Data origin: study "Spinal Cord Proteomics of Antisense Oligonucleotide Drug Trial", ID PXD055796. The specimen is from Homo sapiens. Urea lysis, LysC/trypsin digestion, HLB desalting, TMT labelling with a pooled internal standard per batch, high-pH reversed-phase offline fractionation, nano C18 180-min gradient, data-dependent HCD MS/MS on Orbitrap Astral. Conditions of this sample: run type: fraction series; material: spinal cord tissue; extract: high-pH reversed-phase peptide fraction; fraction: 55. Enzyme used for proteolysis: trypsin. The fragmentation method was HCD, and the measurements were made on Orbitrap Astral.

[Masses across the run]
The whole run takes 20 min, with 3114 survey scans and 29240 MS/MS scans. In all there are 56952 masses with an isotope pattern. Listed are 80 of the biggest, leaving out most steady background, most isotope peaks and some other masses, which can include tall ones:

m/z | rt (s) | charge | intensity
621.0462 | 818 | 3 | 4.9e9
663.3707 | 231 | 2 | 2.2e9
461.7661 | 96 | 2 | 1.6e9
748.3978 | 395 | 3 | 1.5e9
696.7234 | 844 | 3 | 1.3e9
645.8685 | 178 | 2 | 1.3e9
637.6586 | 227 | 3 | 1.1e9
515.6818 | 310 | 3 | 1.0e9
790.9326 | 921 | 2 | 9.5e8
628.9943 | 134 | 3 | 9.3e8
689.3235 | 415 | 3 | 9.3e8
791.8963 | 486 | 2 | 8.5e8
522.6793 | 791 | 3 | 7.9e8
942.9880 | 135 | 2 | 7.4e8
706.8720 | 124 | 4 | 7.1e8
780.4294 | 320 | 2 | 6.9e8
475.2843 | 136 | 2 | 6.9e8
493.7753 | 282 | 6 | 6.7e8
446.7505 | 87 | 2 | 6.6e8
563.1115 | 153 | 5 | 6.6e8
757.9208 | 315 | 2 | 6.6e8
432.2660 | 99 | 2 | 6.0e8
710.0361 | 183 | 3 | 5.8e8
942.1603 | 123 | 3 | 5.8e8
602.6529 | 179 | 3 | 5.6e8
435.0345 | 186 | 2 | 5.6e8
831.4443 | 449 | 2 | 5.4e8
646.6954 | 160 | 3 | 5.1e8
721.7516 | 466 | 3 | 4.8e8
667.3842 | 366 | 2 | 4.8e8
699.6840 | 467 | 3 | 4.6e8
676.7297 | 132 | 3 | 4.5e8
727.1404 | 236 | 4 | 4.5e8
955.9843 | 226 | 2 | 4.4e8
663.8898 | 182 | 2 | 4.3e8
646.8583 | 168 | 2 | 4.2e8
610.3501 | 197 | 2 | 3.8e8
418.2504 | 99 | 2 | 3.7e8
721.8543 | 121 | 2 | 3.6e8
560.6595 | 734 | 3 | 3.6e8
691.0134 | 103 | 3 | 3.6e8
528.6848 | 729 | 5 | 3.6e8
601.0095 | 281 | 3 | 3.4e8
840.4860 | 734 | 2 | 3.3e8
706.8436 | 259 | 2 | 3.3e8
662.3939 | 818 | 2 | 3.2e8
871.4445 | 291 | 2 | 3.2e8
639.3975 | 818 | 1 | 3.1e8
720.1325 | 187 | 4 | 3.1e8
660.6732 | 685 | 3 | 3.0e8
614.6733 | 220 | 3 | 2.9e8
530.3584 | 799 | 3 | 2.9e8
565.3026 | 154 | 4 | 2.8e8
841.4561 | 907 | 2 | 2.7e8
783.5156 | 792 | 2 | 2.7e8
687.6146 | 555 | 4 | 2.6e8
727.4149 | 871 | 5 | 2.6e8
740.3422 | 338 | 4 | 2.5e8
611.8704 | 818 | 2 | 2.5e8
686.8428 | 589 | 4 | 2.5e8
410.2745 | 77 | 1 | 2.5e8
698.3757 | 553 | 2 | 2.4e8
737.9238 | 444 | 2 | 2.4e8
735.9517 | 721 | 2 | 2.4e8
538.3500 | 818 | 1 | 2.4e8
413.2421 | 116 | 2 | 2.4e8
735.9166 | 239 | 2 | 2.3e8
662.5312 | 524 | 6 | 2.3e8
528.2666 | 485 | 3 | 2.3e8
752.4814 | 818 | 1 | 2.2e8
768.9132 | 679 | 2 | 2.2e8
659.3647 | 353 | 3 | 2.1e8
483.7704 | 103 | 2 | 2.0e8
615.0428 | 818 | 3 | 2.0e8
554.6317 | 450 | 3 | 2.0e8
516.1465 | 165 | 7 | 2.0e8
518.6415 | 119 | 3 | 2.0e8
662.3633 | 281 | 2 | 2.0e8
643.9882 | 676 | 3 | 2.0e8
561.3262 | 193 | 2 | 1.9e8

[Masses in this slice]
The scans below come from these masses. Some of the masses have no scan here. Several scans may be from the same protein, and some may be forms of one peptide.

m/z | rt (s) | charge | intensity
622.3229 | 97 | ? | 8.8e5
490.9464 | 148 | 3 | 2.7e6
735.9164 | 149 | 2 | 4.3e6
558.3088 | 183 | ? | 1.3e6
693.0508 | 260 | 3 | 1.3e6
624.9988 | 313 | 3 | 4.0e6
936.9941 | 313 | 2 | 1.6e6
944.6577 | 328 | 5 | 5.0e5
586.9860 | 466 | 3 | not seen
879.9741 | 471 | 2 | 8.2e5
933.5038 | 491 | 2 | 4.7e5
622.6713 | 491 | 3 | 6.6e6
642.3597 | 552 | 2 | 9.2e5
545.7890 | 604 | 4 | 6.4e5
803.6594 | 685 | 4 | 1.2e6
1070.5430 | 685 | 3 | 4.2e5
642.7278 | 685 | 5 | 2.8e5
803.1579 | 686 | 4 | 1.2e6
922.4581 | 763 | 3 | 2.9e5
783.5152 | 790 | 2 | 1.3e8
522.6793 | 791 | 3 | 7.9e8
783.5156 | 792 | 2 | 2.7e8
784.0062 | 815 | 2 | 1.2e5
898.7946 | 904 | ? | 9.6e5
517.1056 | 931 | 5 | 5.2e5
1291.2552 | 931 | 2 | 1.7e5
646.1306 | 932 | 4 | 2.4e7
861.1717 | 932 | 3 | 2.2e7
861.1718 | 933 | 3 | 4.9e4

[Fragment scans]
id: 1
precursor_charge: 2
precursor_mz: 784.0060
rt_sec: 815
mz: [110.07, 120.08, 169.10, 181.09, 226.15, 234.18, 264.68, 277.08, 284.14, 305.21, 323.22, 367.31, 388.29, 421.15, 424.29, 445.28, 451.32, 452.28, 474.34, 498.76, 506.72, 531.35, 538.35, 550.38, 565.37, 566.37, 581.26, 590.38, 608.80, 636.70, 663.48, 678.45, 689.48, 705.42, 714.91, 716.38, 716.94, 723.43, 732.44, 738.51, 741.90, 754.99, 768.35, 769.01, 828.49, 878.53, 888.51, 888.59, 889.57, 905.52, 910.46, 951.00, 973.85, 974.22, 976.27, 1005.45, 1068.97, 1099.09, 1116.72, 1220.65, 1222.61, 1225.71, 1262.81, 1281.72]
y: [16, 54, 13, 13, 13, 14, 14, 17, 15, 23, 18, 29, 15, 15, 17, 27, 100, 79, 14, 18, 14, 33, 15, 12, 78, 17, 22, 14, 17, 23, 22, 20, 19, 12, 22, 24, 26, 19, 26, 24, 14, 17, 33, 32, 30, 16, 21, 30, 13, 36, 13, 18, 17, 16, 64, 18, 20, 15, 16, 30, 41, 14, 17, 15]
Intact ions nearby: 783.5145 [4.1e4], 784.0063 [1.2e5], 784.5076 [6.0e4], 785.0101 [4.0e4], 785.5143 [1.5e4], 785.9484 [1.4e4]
Best match: [TMTpro]-FIIPQ[Deamidated]IVK[TMTpro], highly likely, 95%
Matched peaks: 120.08 -> F immonium; 305.21 -> tag ion; 424.29 -> a(1)+; 445.28 -> y(5)++; 451.32 -> y(1)+; 452.28 -> b(1)+; 550.38 -> y(2)+; 565.37 -> b(2)+; 663.48 -> y(3)+; 678.45 -> b(3)+; 889.57 -> y(5)+; 1116.72 -> b(7)+

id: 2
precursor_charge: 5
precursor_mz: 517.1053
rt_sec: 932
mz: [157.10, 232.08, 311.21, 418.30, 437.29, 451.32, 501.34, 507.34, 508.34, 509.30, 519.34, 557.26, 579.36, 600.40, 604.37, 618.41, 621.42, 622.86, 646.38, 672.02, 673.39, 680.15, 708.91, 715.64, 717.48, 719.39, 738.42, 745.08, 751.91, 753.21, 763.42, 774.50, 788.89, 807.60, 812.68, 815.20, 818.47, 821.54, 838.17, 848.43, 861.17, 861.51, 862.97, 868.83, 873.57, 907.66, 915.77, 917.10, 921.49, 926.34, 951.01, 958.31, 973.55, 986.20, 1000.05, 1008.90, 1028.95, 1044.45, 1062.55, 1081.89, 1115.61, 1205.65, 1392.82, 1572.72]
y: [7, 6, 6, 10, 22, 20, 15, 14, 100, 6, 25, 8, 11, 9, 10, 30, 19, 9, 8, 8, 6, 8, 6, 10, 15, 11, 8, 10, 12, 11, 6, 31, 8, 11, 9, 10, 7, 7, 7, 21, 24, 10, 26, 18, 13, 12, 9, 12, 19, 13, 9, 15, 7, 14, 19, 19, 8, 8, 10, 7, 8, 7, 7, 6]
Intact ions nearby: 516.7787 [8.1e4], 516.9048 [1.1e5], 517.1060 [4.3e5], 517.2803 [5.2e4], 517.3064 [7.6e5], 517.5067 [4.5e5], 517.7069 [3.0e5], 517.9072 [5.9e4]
Best match: [TMTpro]-ITVVGVGQVGMAC[Carbamidomethyl]AISILGK[TMTpro], almost certain, 99%
Matched peaks: 311.21 -> y(3)++; 418.30 -> b(1)+; 451.32 -> y(1)+; 501.34 -> b(2)-H2O+; 508.34 -> y(2)+; 519.34 -> b(2)+; 600.40 -> b(3)-H2O+; 618.41 -> b(3)+; 621.42 -> y(3)+; 717.48 -> b(4)+; 774.50 -> b(5)+; 821.54 -> y(5)+; 861.17 -> precursor+++; 873.57 -> b(6)+; 973.55 -> y(17)-H2O++

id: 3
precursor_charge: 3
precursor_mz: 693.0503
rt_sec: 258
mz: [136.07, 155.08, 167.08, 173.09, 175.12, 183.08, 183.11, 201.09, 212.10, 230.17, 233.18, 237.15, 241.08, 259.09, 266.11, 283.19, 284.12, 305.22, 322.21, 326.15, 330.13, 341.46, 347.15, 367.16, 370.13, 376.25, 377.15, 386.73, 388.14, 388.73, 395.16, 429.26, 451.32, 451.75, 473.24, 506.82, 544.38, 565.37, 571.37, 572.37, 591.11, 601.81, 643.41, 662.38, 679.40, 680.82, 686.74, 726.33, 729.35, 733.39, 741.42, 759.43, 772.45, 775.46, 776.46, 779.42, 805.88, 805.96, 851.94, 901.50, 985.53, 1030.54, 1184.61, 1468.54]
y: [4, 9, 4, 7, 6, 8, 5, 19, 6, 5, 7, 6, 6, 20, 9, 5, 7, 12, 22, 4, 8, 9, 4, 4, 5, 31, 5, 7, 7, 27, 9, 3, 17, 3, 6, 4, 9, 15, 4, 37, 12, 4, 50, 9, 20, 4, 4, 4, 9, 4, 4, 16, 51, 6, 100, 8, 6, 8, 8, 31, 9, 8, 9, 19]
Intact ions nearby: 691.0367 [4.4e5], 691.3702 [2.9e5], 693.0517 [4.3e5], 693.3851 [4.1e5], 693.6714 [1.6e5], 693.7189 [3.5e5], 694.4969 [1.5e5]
Best match: [TMTpro]-APVAEEEATVPNNK[TMTpro], almost certain, 99%
Matched peaks: 155.08 -> internal AT-H2O; 173.09 -> internal AT; 183.08 -> internal AE-H2O; 201.09 -> internal AE; 212.10 -> internal PN; 241.08 -> internal EE-H2O; 259.09 -> internal EE; 283.19 -> y(2)++; 305.22 -> tag ion; 326.15 -> internal PNN; 330.13 -> internal AEE; 370.13 -> internal EEE-H2O; 376.25 -> b(1)+; 388.14 -> internal EEE; 388.73 -> y(4)++; 451.32 -> y(1)+; 544.38 -> a(3)+; 565.37 -> y(2)+; 572.37 -> b(3)+; 643.41 -> b(4)+; 662.38 -> y(3)-NH3+; 679.40 -> y(3)+; 759.43 -> y(4)-NH3+; 772.45 -> b(5)+; 776.46 -> y(4)+; 901.50 -> b(6)+; 1030.54 -> b(7)+; 1184.61 -> b(9)-H2O+

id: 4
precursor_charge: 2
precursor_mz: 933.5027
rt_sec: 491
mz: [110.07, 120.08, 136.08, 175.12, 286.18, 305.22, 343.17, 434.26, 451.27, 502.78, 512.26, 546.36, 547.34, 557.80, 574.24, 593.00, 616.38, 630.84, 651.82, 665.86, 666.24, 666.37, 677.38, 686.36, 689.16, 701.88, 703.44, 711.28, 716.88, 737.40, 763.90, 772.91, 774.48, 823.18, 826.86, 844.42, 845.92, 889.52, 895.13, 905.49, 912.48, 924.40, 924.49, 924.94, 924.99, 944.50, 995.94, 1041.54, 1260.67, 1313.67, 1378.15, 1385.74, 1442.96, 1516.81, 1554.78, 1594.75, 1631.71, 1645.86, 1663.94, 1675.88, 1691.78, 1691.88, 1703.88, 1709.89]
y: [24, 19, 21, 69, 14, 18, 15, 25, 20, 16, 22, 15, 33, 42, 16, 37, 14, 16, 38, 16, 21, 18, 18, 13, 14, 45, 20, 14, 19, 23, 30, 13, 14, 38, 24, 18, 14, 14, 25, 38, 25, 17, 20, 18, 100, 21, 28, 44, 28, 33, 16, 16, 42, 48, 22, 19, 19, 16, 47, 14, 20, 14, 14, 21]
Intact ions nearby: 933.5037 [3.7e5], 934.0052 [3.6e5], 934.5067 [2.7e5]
Best match: [TMTpro]-ELREELGEAAAAFR, almost certain, 99%
Matched peaks: 120.08 -> F immonium; 175.12 -> y(1)+; 434.26 -> b(1)+; 547.34 -> b(2)+; 557.80 -> b(7)-NH3++; 630.84 -> b(8)++; 651.82 -> y(12)-NH3++; 701.88 -> b(10)++; 703.44 -> b(3)+; 716.88 -> y(13)++; 737.40 -> b(11)++; 763.90 -> b(12)-H2O++; 772.91 -> b(12)++; 905.49 -> y(9)+; 924.49 -> precursor-H2O++; 924.99 -> precursor-NH3++; 944.50 -> b(5)-NH3+; 1260.67 -> b(8)+; 1691.88 -> b(13)+

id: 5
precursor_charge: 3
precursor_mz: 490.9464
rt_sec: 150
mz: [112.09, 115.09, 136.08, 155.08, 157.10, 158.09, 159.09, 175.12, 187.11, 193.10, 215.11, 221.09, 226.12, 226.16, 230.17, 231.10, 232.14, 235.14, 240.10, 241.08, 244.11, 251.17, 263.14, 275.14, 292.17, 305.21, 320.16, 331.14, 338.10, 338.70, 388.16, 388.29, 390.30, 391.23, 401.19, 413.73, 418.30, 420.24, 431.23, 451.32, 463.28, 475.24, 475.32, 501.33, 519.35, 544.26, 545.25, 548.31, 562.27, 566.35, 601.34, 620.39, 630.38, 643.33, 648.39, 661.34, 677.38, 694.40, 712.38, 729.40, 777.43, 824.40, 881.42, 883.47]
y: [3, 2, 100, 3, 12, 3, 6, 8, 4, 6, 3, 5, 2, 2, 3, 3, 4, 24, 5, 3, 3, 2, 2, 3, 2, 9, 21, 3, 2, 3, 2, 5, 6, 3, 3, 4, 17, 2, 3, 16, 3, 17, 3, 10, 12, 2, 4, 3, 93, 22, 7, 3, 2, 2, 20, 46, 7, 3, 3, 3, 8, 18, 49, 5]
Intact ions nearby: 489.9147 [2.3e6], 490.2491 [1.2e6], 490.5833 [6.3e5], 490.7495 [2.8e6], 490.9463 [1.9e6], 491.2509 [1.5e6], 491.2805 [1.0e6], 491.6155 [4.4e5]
Best match: [TMTpro]-ITEEQDK[TMTpro], almost certain, 99%
Matched peaks: 226.16 -> y(1)++; 305.21 -> tag ion; 338.70 -> y(3)-H2O++; 390.30 -> a(1)+; 418.30 -> b(1)+; 451.32 -> y(1)+; 501.33 -> b(2)-H2O+; 519.35 -> b(2)+; 566.35 -> y(2)+; 620.39 -> a(3)+; 630.38 -> b(3)-H2O+; 648.39 -> b(3)+; 677.38 -> y(3)-NH3+; 694.40 -> y(3)+; 777.43 -> b(4)+

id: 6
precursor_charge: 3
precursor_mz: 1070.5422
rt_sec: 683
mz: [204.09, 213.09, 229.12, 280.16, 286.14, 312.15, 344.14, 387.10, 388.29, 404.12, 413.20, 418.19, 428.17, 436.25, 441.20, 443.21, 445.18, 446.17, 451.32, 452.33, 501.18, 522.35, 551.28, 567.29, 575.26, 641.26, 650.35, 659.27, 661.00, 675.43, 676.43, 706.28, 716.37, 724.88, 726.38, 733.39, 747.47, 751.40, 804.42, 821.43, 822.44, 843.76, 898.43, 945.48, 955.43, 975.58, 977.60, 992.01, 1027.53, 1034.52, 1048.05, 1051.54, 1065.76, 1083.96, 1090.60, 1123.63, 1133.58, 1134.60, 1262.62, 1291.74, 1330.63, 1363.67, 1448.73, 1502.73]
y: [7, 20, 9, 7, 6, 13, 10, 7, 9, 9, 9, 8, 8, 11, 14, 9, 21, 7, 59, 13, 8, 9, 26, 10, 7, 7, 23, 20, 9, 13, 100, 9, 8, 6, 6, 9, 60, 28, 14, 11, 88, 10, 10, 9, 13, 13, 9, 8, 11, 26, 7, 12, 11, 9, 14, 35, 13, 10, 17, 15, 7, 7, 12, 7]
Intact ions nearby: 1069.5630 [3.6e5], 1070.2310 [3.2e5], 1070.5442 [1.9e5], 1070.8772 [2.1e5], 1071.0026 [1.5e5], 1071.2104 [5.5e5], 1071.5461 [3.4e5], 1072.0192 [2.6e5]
Best match: [TMTpro]-MDVTAPDVEVSQPSMEVDVEAPGAK[TMTpro], almost certain, 99%
Matched peaks: 213.09 -> internal PD; 229.12 -> internal VE; 312.15 -> internal PDV; 436.25 -> b(1)+; 441.20 -> internal PDVE; 443.21 -> internal DVEV; 445.18 -> internal PSME; 451.32 -> y(1)+; 522.35 -> y(2)+; 551.28 -> b(2)+; 650.35 -> b(3)+; 659.27 -> internal PSMEVD; 676.43 -> y(4)+; 716.37 -> y(11)-H2O++; 733.39 -> b(4)-H2O+; 747.47 -> y(5)+; 751.40 -> b(4)+; 804.42 -> b(5)-H2O+; 822.44 -> b(5)+; 975.58 -> y(7)+; 1034.52 -> b(7)+; 1090.60 -> y(8)+; 1133.58 -> b(8)+; 1262.62 -> b(9)+; 1448.73 -> b(11)+

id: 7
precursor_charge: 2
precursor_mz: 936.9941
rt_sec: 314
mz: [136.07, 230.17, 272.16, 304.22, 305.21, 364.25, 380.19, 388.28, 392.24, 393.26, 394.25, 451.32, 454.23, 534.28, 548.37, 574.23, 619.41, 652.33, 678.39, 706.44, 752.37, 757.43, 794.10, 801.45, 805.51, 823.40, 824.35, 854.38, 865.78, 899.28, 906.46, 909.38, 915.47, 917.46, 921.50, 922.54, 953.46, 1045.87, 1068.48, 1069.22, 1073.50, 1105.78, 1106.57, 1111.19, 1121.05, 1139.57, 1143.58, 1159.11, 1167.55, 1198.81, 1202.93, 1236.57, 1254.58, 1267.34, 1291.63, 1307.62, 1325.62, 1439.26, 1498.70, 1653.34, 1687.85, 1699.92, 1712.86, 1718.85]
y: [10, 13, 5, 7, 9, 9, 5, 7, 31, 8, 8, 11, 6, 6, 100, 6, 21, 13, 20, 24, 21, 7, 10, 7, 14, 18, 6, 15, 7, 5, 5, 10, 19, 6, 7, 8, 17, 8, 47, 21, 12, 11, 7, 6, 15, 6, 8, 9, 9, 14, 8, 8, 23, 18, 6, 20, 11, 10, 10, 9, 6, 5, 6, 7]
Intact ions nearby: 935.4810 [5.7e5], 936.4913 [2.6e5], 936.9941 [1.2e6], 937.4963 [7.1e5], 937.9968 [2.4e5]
Best match: [TMTpro]-SMEDSVDVSAPK[TMTpro], almost certain, 99%
Matched peaks: 305.21 -> tag ion; 364.25 -> a(1)+; 392.24 -> b(1)+; 451.32 -> y(1)+; 548.37 -> y(2)+; 619.41 -> y(3)+; 652.33 -> b(3)+; 706.44 -> y(4)+; 805.51 -> y(5)+; 854.38 -> b(5)+; 953.46 -> b(6)+; 1068.48 -> b(7)+; 1167.55 -> b(8)+; 1236.57 -> b(9)-H2O+; 1254.58 -> b(9)+; 1307.62 -> b(10)-H2O+; 1325.62 -> b(10)+

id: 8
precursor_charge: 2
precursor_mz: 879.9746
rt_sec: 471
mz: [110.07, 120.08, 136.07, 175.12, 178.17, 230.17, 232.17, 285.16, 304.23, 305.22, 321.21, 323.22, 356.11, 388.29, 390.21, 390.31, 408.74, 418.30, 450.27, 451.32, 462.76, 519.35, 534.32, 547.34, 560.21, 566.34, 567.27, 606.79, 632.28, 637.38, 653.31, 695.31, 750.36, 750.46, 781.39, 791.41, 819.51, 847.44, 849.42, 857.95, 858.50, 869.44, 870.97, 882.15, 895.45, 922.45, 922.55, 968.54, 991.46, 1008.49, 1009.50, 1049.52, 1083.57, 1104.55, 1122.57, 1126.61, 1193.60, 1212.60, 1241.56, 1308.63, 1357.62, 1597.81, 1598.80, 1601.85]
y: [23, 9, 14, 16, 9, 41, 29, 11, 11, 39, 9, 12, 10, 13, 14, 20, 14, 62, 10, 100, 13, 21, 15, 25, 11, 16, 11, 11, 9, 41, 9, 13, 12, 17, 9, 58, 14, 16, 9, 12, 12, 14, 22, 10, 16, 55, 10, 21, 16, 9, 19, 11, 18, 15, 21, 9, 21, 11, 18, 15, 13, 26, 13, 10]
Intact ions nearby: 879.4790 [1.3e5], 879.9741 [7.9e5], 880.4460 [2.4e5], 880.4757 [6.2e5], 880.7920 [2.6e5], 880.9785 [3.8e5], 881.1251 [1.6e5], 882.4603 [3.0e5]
Best match: [TMTpro]-LEEDMSLADK[TMTpro], almost certain, 99%
Matched peaks: 305.22 -> tag ion; 390.31 -> a(1)+; 418.30 -> b(1)+; 451.32 -> y(1)+; 519.35 -> a(2)+; 547.34 -> b(2)+; 566.34 -> y(2)+; 637.38 -> y(3)+; 750.46 -> y(4)+; 791.41 -> b(4)+; 870.97 -> precursor-H2O++; 922.45 -> b(5)+; 968.54 -> y(6)+; 991.46 -> b(6)-H2O+; 1083.57 -> y(7)+; 1104.55 -> b(7)-H2O+; 1122.57 -> b(7)+; 1193.60 -> b(8)+; 1212.60 -> y(8)+; 1308.63 -> b(9)+

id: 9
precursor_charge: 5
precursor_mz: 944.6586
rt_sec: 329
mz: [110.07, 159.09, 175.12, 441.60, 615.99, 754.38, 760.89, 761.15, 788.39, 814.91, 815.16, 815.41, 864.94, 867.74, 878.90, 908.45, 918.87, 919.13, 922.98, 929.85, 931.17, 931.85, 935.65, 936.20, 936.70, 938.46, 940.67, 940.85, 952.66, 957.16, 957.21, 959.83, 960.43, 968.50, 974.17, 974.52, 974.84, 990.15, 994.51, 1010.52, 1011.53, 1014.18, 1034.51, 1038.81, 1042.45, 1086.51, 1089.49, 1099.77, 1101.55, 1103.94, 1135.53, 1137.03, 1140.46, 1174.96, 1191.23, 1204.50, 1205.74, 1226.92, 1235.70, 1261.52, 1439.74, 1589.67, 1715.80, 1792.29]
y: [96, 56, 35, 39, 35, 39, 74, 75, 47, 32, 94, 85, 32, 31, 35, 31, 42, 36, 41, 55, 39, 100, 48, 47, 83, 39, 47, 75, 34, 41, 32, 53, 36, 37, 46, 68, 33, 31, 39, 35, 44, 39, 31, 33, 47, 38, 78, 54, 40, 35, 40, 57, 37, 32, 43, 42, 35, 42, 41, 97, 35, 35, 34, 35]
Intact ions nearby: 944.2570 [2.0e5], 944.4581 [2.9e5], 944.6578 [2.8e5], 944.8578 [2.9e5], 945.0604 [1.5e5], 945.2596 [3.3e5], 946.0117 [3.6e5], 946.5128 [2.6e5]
Best match: [TMTpro]-AGTGLK[TMTpro]GEEVEGAGWMPGREPTTHAEAQGDEGDGEEGLQR with an M+2 precursor, about even, 60%
Matched peaks: 110.07 -> H immonium; 159.09 -> W immonium; 175.12 -> y(1)+; 788.39 -> y(7)+; 940.67 -> precursor-H2O^5; 940.85 -> precursor-NH3^5; 960.43 -> y(9)+; 974.17 -> b(23)+++; 1089.49 -> y(10)+; 1204.50 -> y(11)+; 1261.52 -> y(12)+; 1589.67 -> y(15)+

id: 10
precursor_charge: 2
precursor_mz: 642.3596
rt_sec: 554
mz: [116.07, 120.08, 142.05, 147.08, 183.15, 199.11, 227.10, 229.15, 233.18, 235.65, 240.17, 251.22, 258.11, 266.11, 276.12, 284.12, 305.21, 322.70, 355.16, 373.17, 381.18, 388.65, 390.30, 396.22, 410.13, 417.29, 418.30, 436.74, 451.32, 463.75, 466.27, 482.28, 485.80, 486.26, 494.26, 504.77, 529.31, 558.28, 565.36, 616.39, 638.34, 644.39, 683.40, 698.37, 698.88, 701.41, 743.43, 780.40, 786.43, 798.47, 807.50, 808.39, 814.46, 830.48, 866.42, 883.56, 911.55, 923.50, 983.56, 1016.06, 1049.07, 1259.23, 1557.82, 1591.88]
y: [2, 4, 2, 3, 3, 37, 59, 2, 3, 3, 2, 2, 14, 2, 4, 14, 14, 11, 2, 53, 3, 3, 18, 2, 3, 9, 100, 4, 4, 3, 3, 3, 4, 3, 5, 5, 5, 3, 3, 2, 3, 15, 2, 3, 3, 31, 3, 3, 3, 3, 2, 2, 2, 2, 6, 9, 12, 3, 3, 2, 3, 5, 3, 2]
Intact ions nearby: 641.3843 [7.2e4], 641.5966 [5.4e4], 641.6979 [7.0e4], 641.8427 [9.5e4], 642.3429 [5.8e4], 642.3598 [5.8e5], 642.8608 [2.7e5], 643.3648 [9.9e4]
Best match: [TMTpro]-LPEGPLPEGA, almost certain, 99%
Matched peaks: 147.08 -> y(2)+; 199.11 -> internal PE-CO; 227.10 -> internal PE; 258.11 -> y(3)-H2O+; 266.11 -> internal PEG-H2O; 276.12 -> y(3)+; 284.12 -> internal PEG; 305.21 -> tag ion; 355.16 -> y(4)-H2O+; 373.17 -> y(4)+; 390.30 -> a(1)+; 418.30 -> b(1)+; 486.26 -> y(5)+; 494.26 -> internal PEGPL; 616.39 -> a(3)+; 644.39 -> b(3)+; 683.40 -> b(4)-H2O+; 701.41 -> b(4)+; 798.47 -> b(5)+; 866.42 -> y(9)+; 911.55 -> b(6)+

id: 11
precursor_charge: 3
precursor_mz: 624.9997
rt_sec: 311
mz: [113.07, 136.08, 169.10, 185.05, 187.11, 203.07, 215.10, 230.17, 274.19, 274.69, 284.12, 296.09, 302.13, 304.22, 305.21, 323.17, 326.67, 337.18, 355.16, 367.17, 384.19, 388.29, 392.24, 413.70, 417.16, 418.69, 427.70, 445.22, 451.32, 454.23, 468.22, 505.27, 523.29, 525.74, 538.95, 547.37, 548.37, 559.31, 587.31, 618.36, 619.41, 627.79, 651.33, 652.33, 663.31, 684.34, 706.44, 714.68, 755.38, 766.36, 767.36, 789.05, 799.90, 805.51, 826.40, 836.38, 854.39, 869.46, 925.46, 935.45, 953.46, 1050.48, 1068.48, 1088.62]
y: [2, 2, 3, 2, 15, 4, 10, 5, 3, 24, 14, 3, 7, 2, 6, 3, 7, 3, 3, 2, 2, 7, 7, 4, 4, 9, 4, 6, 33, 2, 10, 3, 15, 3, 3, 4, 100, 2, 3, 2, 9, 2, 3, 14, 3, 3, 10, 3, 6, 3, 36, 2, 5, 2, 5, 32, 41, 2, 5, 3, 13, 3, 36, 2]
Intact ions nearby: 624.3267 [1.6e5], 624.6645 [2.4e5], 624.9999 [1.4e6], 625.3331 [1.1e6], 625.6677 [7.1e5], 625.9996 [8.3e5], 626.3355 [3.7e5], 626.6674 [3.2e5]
The same neutral mass as scan 7, at another charge and at about the same time. Recurring here: that scan's b(5)+, b(6)+, b(7)+, y(1)+, y(2)+, y(3)+, y(4)+ and y(5)+.
Best match: [TMTpro]-SMEDSVDVSAPK[TMTpro], almost certain, 99%
Matched peaks: 169.10 -> internal AP; 185.05 -> internal DS-H2O; 187.11 -> internal SV; 203.07 -> internal DS; 215.10 -> internal VD; 274.69 -> y(2)++; 284.12 -> internal DSV-H2O; 302.13 -> internal DSV; 305.21 -> tag ion; 392.24 -> b(1)+; 417.16 -> internal DSVD; 451.32 -> y(1)+; 505.27 -> b(2)-H2O+; 523.29 -> b(2)+; 548.37 -> y(2)+; 619.41 -> y(3)+; 652.33 -> b(3)+; 706.44 -> y(4)+; 767.36 -> b(4)+; 805.51 -> y(5)+; 826.40 -> a(5)+; 836.38 -> b(5)-H2O+; 854.39 -> b(5)+; 925.46 -> a(6)+; 935.45 -> b(6)-H2O+; 953.46 -> b(6)+; 1050.48 -> b(7)-H2O+; 1068.48 -> b(7)+; 1088.62 -> y(8)-H2O+

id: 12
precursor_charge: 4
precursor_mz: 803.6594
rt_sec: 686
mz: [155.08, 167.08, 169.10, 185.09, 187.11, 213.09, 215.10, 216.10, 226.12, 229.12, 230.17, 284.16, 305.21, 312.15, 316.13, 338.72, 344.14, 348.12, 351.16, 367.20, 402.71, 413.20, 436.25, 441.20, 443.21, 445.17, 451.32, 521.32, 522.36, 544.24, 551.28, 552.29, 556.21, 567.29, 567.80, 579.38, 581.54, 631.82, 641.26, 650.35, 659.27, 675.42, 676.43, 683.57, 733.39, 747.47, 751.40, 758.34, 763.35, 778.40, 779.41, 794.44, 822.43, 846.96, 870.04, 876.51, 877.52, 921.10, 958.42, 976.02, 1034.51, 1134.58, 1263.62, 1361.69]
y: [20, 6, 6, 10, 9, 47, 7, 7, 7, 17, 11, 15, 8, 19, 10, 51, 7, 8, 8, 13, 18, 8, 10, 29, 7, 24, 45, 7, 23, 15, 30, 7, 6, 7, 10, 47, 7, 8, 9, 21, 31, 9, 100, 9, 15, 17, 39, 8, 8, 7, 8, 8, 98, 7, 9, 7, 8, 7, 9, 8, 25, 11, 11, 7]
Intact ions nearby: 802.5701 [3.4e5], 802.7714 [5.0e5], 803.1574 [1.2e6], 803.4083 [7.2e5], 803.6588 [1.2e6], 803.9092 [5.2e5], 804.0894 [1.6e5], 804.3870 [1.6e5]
Best match: [TMTpro]-MDVTAPDVEVSQPSMEVDVEAPGAK[TMTpro] with an M+2 precursor, almost certain, 99%
Matched peaks: 155.08 -> internal PG; 167.08 -> internal PS-H2O; 169.10 -> internal AP; 185.09 -> internal PS; 187.11 -> internal VS; 213.09 -> internal PD; 215.10 -> internal DV; 216.10 -> internal SQ; 226.12 -> internal QP; 229.12 -> internal VE; 305.21 -> tag ion; 312.15 -> internal PDV; 316.13 -> internal PSM; 338.72 -> y(4)++; 344.14 -> internal DVE; 348.12 -> internal SME; 436.25 -> b(1)+; 441.20 -> internal PDVE; 443.21 -> internal DVEV; 445.17 -> internal PSME; 451.32 -> y(1)+; 522.36 -> y(2)+; 544.24 -> internal PSMEV; 551.28 -> b(2)+; 579.38 -> y(3)+; 650.35 -> b(3)+; 659.27 -> internal PSMEVD; 676.43 -> y(4)+; 733.39 -> b(4)-H2O+; 747.47 -> y(5)+; 751.40 -> b(4)+; 794.44 -> a(5)+; 822.43 -> b(5)+; 876.51 -> y(6)+; 877.52 -> y(6)+ isotope; 1034.51 -> b(7)+; 1361.69 -> b(10)+

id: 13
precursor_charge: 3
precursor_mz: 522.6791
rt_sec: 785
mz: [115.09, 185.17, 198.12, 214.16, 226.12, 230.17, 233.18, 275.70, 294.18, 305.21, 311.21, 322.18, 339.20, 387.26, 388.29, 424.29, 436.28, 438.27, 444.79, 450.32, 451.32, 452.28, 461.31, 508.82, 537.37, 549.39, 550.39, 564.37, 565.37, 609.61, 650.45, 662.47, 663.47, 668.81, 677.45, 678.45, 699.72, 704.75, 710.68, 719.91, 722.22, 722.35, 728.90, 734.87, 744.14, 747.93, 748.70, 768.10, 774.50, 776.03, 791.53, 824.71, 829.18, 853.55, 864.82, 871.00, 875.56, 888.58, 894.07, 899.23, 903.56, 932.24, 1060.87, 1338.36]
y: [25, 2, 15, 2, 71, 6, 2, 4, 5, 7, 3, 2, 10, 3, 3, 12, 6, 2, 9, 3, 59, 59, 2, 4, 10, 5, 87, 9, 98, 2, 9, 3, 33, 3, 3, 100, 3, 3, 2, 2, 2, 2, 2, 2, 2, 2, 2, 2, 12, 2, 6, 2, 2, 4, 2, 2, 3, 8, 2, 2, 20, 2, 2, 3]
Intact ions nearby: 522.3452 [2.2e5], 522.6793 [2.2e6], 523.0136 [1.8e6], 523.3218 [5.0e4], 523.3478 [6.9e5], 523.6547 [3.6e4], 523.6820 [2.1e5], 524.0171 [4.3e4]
Against scan 1, the neutral mass is about 0.98 Da lighter. Shared peaks include that scan's b(1)+, b(2)+, b(3)+, y(1)+, y(2)+ and y(3)+. Moved by the same mass, divided by the ion's charge: that scan's y(5)+ to 888.58, y(5)++ to 444.79.
Best match: [TMTpro]-FIIPQIVK[TMTpro], almost certain, 99%
Matched peaks: 198.12 -> internal PQ-CO; 226.12 -> internal PQ; 275.70 -> y(2)++; 305.21 -> tag ion; 339.20 -> internal IPQ; 424.29 -> a(1)+; 436.28 -> y(5)-NH3++; 444.79 -> y(5)++; 451.32 -> y(1)+; 452.28 -> b(1)+; 537.37 -> a(2)+; 550.39 -> y(2)+; 565.37 -> b(2)+; 650.45 -> a(3)+; 663.47 -> y(3)+; 678.45 -> b(3)+; 774.50 -> y(4)-NH3+; 791.53 -> y(4)+; 875.56 -> a(5)+; 888.58 -> y(5)+; 903.56 -> b(5)+

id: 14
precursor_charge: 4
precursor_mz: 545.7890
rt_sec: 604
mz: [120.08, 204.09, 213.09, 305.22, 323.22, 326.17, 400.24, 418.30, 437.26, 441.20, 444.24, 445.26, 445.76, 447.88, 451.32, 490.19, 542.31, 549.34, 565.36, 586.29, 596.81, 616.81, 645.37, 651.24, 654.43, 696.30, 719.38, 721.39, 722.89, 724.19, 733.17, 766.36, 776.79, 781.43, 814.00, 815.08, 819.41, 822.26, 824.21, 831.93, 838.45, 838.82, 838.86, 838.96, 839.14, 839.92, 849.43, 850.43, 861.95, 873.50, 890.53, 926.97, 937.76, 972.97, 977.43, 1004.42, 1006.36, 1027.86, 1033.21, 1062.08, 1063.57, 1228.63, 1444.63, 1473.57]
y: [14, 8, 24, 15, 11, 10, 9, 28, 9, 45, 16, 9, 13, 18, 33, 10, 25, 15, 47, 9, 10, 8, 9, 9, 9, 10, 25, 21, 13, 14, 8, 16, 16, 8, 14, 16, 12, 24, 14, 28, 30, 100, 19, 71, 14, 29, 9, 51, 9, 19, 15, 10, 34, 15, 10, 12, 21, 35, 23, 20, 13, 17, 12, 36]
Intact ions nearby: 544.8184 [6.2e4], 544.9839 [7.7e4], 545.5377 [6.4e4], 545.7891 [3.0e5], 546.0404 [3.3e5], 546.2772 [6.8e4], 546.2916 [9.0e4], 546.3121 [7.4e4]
Best match: [TMTpro]-LMGDEPDLDPDINK[TMTpro], almost certain, 99%
Matched peaks: 305.22 -> tag ion; 418.30 -> b(1)+; 437.26 -> y(5)-NH3++; 445.76 -> y(5)++; 451.32 -> y(1)+; 549.34 -> b(2)+; 565.36 -> y(2)+; 721.39 -> b(4)+; 850.43 -> b(5)+; 873.50 -> y(5)-NH3+; 890.53 -> y(5)+

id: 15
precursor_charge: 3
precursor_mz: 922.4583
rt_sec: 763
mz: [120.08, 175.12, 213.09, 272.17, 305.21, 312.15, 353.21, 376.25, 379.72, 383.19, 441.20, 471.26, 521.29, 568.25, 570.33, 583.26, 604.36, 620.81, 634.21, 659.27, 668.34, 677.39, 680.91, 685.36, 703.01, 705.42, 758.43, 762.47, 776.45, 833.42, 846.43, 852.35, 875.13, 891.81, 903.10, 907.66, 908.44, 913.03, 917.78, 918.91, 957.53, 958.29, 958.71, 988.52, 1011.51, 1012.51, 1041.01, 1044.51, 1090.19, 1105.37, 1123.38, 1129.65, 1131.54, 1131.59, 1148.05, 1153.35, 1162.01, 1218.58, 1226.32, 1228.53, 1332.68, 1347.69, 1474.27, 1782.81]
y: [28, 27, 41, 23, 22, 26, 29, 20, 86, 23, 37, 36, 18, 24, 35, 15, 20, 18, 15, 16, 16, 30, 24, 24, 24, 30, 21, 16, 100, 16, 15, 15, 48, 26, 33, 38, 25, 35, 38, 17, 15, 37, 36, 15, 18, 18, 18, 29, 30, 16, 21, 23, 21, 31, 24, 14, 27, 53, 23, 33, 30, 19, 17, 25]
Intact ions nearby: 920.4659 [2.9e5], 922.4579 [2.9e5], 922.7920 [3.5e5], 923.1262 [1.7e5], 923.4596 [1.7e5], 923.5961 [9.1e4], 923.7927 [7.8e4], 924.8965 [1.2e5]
Best match: [TMTpro]-AEVTAPDVEMSLSSMEVDVQAPR, almost certain, 99%
Matched peaks: 175.12 -> y(1)+; 272.17 -> y(2)+; 305.21 -> tag ion; 312.15 -> internal PDV; 376.25 -> b(1)+; 383.19 -> internal APDV; 471.26 -> y(4)+; 570.33 -> y(5)+; 604.36 -> b(3)+; 659.27 -> internal PDVEMS; 668.34 -> y(6)-NH3+; 685.36 -> y(6)+; 705.42 -> b(4)+; 758.43 -> b(5)-H2O+; 776.45 -> b(5)+; 988.52 -> b(7)+; 1044.51 -> y(9)+; 1131.54 -> y(10)+; 1218.58 -> y(11)+; 1347.69 -> b(10)+

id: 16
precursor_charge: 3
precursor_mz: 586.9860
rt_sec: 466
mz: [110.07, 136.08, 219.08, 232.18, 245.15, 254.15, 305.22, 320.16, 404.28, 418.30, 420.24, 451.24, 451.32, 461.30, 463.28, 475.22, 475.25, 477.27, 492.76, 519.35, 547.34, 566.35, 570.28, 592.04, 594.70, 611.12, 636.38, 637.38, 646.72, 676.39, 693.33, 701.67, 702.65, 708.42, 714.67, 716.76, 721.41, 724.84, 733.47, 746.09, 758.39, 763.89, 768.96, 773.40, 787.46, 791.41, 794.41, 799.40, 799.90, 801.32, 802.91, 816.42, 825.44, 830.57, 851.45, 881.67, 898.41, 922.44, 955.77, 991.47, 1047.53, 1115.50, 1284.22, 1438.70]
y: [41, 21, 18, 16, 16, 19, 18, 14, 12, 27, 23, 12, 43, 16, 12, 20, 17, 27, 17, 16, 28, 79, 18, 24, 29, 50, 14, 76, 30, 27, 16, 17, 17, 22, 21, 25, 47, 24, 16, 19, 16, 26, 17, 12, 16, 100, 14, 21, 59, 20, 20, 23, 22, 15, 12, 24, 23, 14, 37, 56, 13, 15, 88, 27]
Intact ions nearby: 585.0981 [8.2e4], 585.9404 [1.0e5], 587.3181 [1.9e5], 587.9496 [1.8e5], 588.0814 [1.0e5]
Same neutral mass as scan 8, at another charge and at about the same time. Shared peaks include scan 8's b(1)+, b(2)+, b(4)+, b(5)+, y(1)+, y(2)+ and y(3)+.
Best match: [TMTpro]-LEEDMSLADK[TMTpro], almost certain, 99%
Matched peaks: 418.30 -> b(1)+; 451.32 -> y(1)+; 519.35 -> a(2)+; 547.34 -> b(2)+; 566.35 -> y(2)+; 637.38 -> y(3)+; 676.39 -> b(3)+; 773.40 -> b(4)-H2O+; 791.41 -> b(4)+; 922.44 -> b(5)+; 991.47 -> b(6)-H2O+

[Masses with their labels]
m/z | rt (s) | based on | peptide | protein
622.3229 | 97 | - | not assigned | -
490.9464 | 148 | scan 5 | [TMTpro]-ITEEQDK[TMTpro] | AHNAK2
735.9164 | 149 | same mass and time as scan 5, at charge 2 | [TMTpro]-ITEEQDK[TMTpro] | AHNAK2
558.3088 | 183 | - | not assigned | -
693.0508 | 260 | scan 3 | [TMTpro]-APVAEEEATVPNNK[TMTpro] | LDHB
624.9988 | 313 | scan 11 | [TMTpro]-SMEDSVDVSAPK[TMTpro] | AHNAK2
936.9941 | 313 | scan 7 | [TMTpro]-SMEDSVDVSAPK[TMTpro] | AHNAK2
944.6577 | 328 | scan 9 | [TMTpro]-AGTGLK[TMTpro]GEEVEGAGWMPGREPTTHAEAQGDEGDGEEGLQR with an M+2 precursor (uncertain) | AHNAK2, if the peptide is right
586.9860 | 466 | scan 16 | [TMTpro]-LEEDMSLADK[TMTpro] | AHNAK2
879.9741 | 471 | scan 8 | [TMTpro]-LEEDMSLADK[TMTpro] | AHNAK2
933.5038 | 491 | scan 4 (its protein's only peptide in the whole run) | [TMTpro]-ELREELGEAAAAFR | NUDT16 (rests on one peptide)
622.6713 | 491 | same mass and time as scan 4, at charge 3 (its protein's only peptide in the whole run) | [TMTpro]-ELREELGEAAAAFR | NUDT16 (rests on one peptide)
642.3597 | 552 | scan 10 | [TMTpro]-LPEGPLPEGA | AHNAK2
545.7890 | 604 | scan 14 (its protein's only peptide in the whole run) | [TMTpro]-LMGDEPDLDPDINK[TMTpro] | USP9X (or a close relative) (rests on one peptide)
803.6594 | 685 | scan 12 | [TMTpro]-MDVTAPDVEVSQPSMEVDVEAPGAK[TMTpro] with an M+2 precursor | AHNAK2
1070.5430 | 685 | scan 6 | [TMTpro]-MDVTAPDVEVSQPSMEVDVEAPGAK[TMTpro] | AHNAK2
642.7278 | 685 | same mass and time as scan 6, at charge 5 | [TMTpro]-MDVTAPDVEVSQPSMEVDVEAPGAK[TMTpro] | AHNAK2
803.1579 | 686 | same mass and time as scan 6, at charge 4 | [TMTpro]-MDVTAPDVEVSQPSMEVDVEAPGAK[TMTpro] | AHNAK2
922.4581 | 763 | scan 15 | [TMTpro]-AEVTAPDVEMSLSSMEVDVQAPR | AHNAK2
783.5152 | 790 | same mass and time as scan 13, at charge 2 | [TMTpro]-FIIPQIVK[TMTpro] | LDHB
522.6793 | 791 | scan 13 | [TMTpro]-FIIPQIVK[TMTpro] | LDHB
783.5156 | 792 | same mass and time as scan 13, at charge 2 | [TMTpro]-FIIPQIVK[TMTpro] | LDHB
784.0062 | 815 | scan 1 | [TMTpro]-FIIPQ[Deamidated]IVK[TMTpro] | LDHB
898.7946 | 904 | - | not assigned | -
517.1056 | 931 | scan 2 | [TMTpro]-ITVVGVGQVGMAC[Carbamidomethyl]AISILGK[TMTpro] | LDHB
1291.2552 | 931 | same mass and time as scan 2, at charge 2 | [TMTpro]-ITVVGVGQVGMAC[Carbamidomethyl]AISILGK[TMTpro] | LDHB
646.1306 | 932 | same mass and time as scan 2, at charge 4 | [TMTpro]-ITVVGVGQVGMAC[Carbamidomethyl]AISILGK[TMTpro] | LDHB
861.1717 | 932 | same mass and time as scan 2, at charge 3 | [TMTpro]-ITVVGVGQVGMAC[Carbamidomethyl]AISILGK[TMTpro] | LDHB
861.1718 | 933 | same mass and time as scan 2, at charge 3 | [TMTpro]-ITVVGVGQVGMAC[Carbamidomethyl]AISILGK[TMTpro] | LDHB

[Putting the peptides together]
- Scans 1, 2, 3 and 13: 3 peptides of L-lactate dehydrogenase B chain (LDHB, P07195). These scans cover residues 10-43 and 120-127 of its 334 residues.
- Scans 5, 6, 7, 8, 10, 11, 12, 15 and 16: 6 peptides of Protein AHNAK2 (AHNAK2, Q8IVF2). These scans cover residues 565-571, 743-752, 851-862, 1475-1484, 2600-2622 and 3260-3284 of its 5795 residues. Scan 9 may belong here too.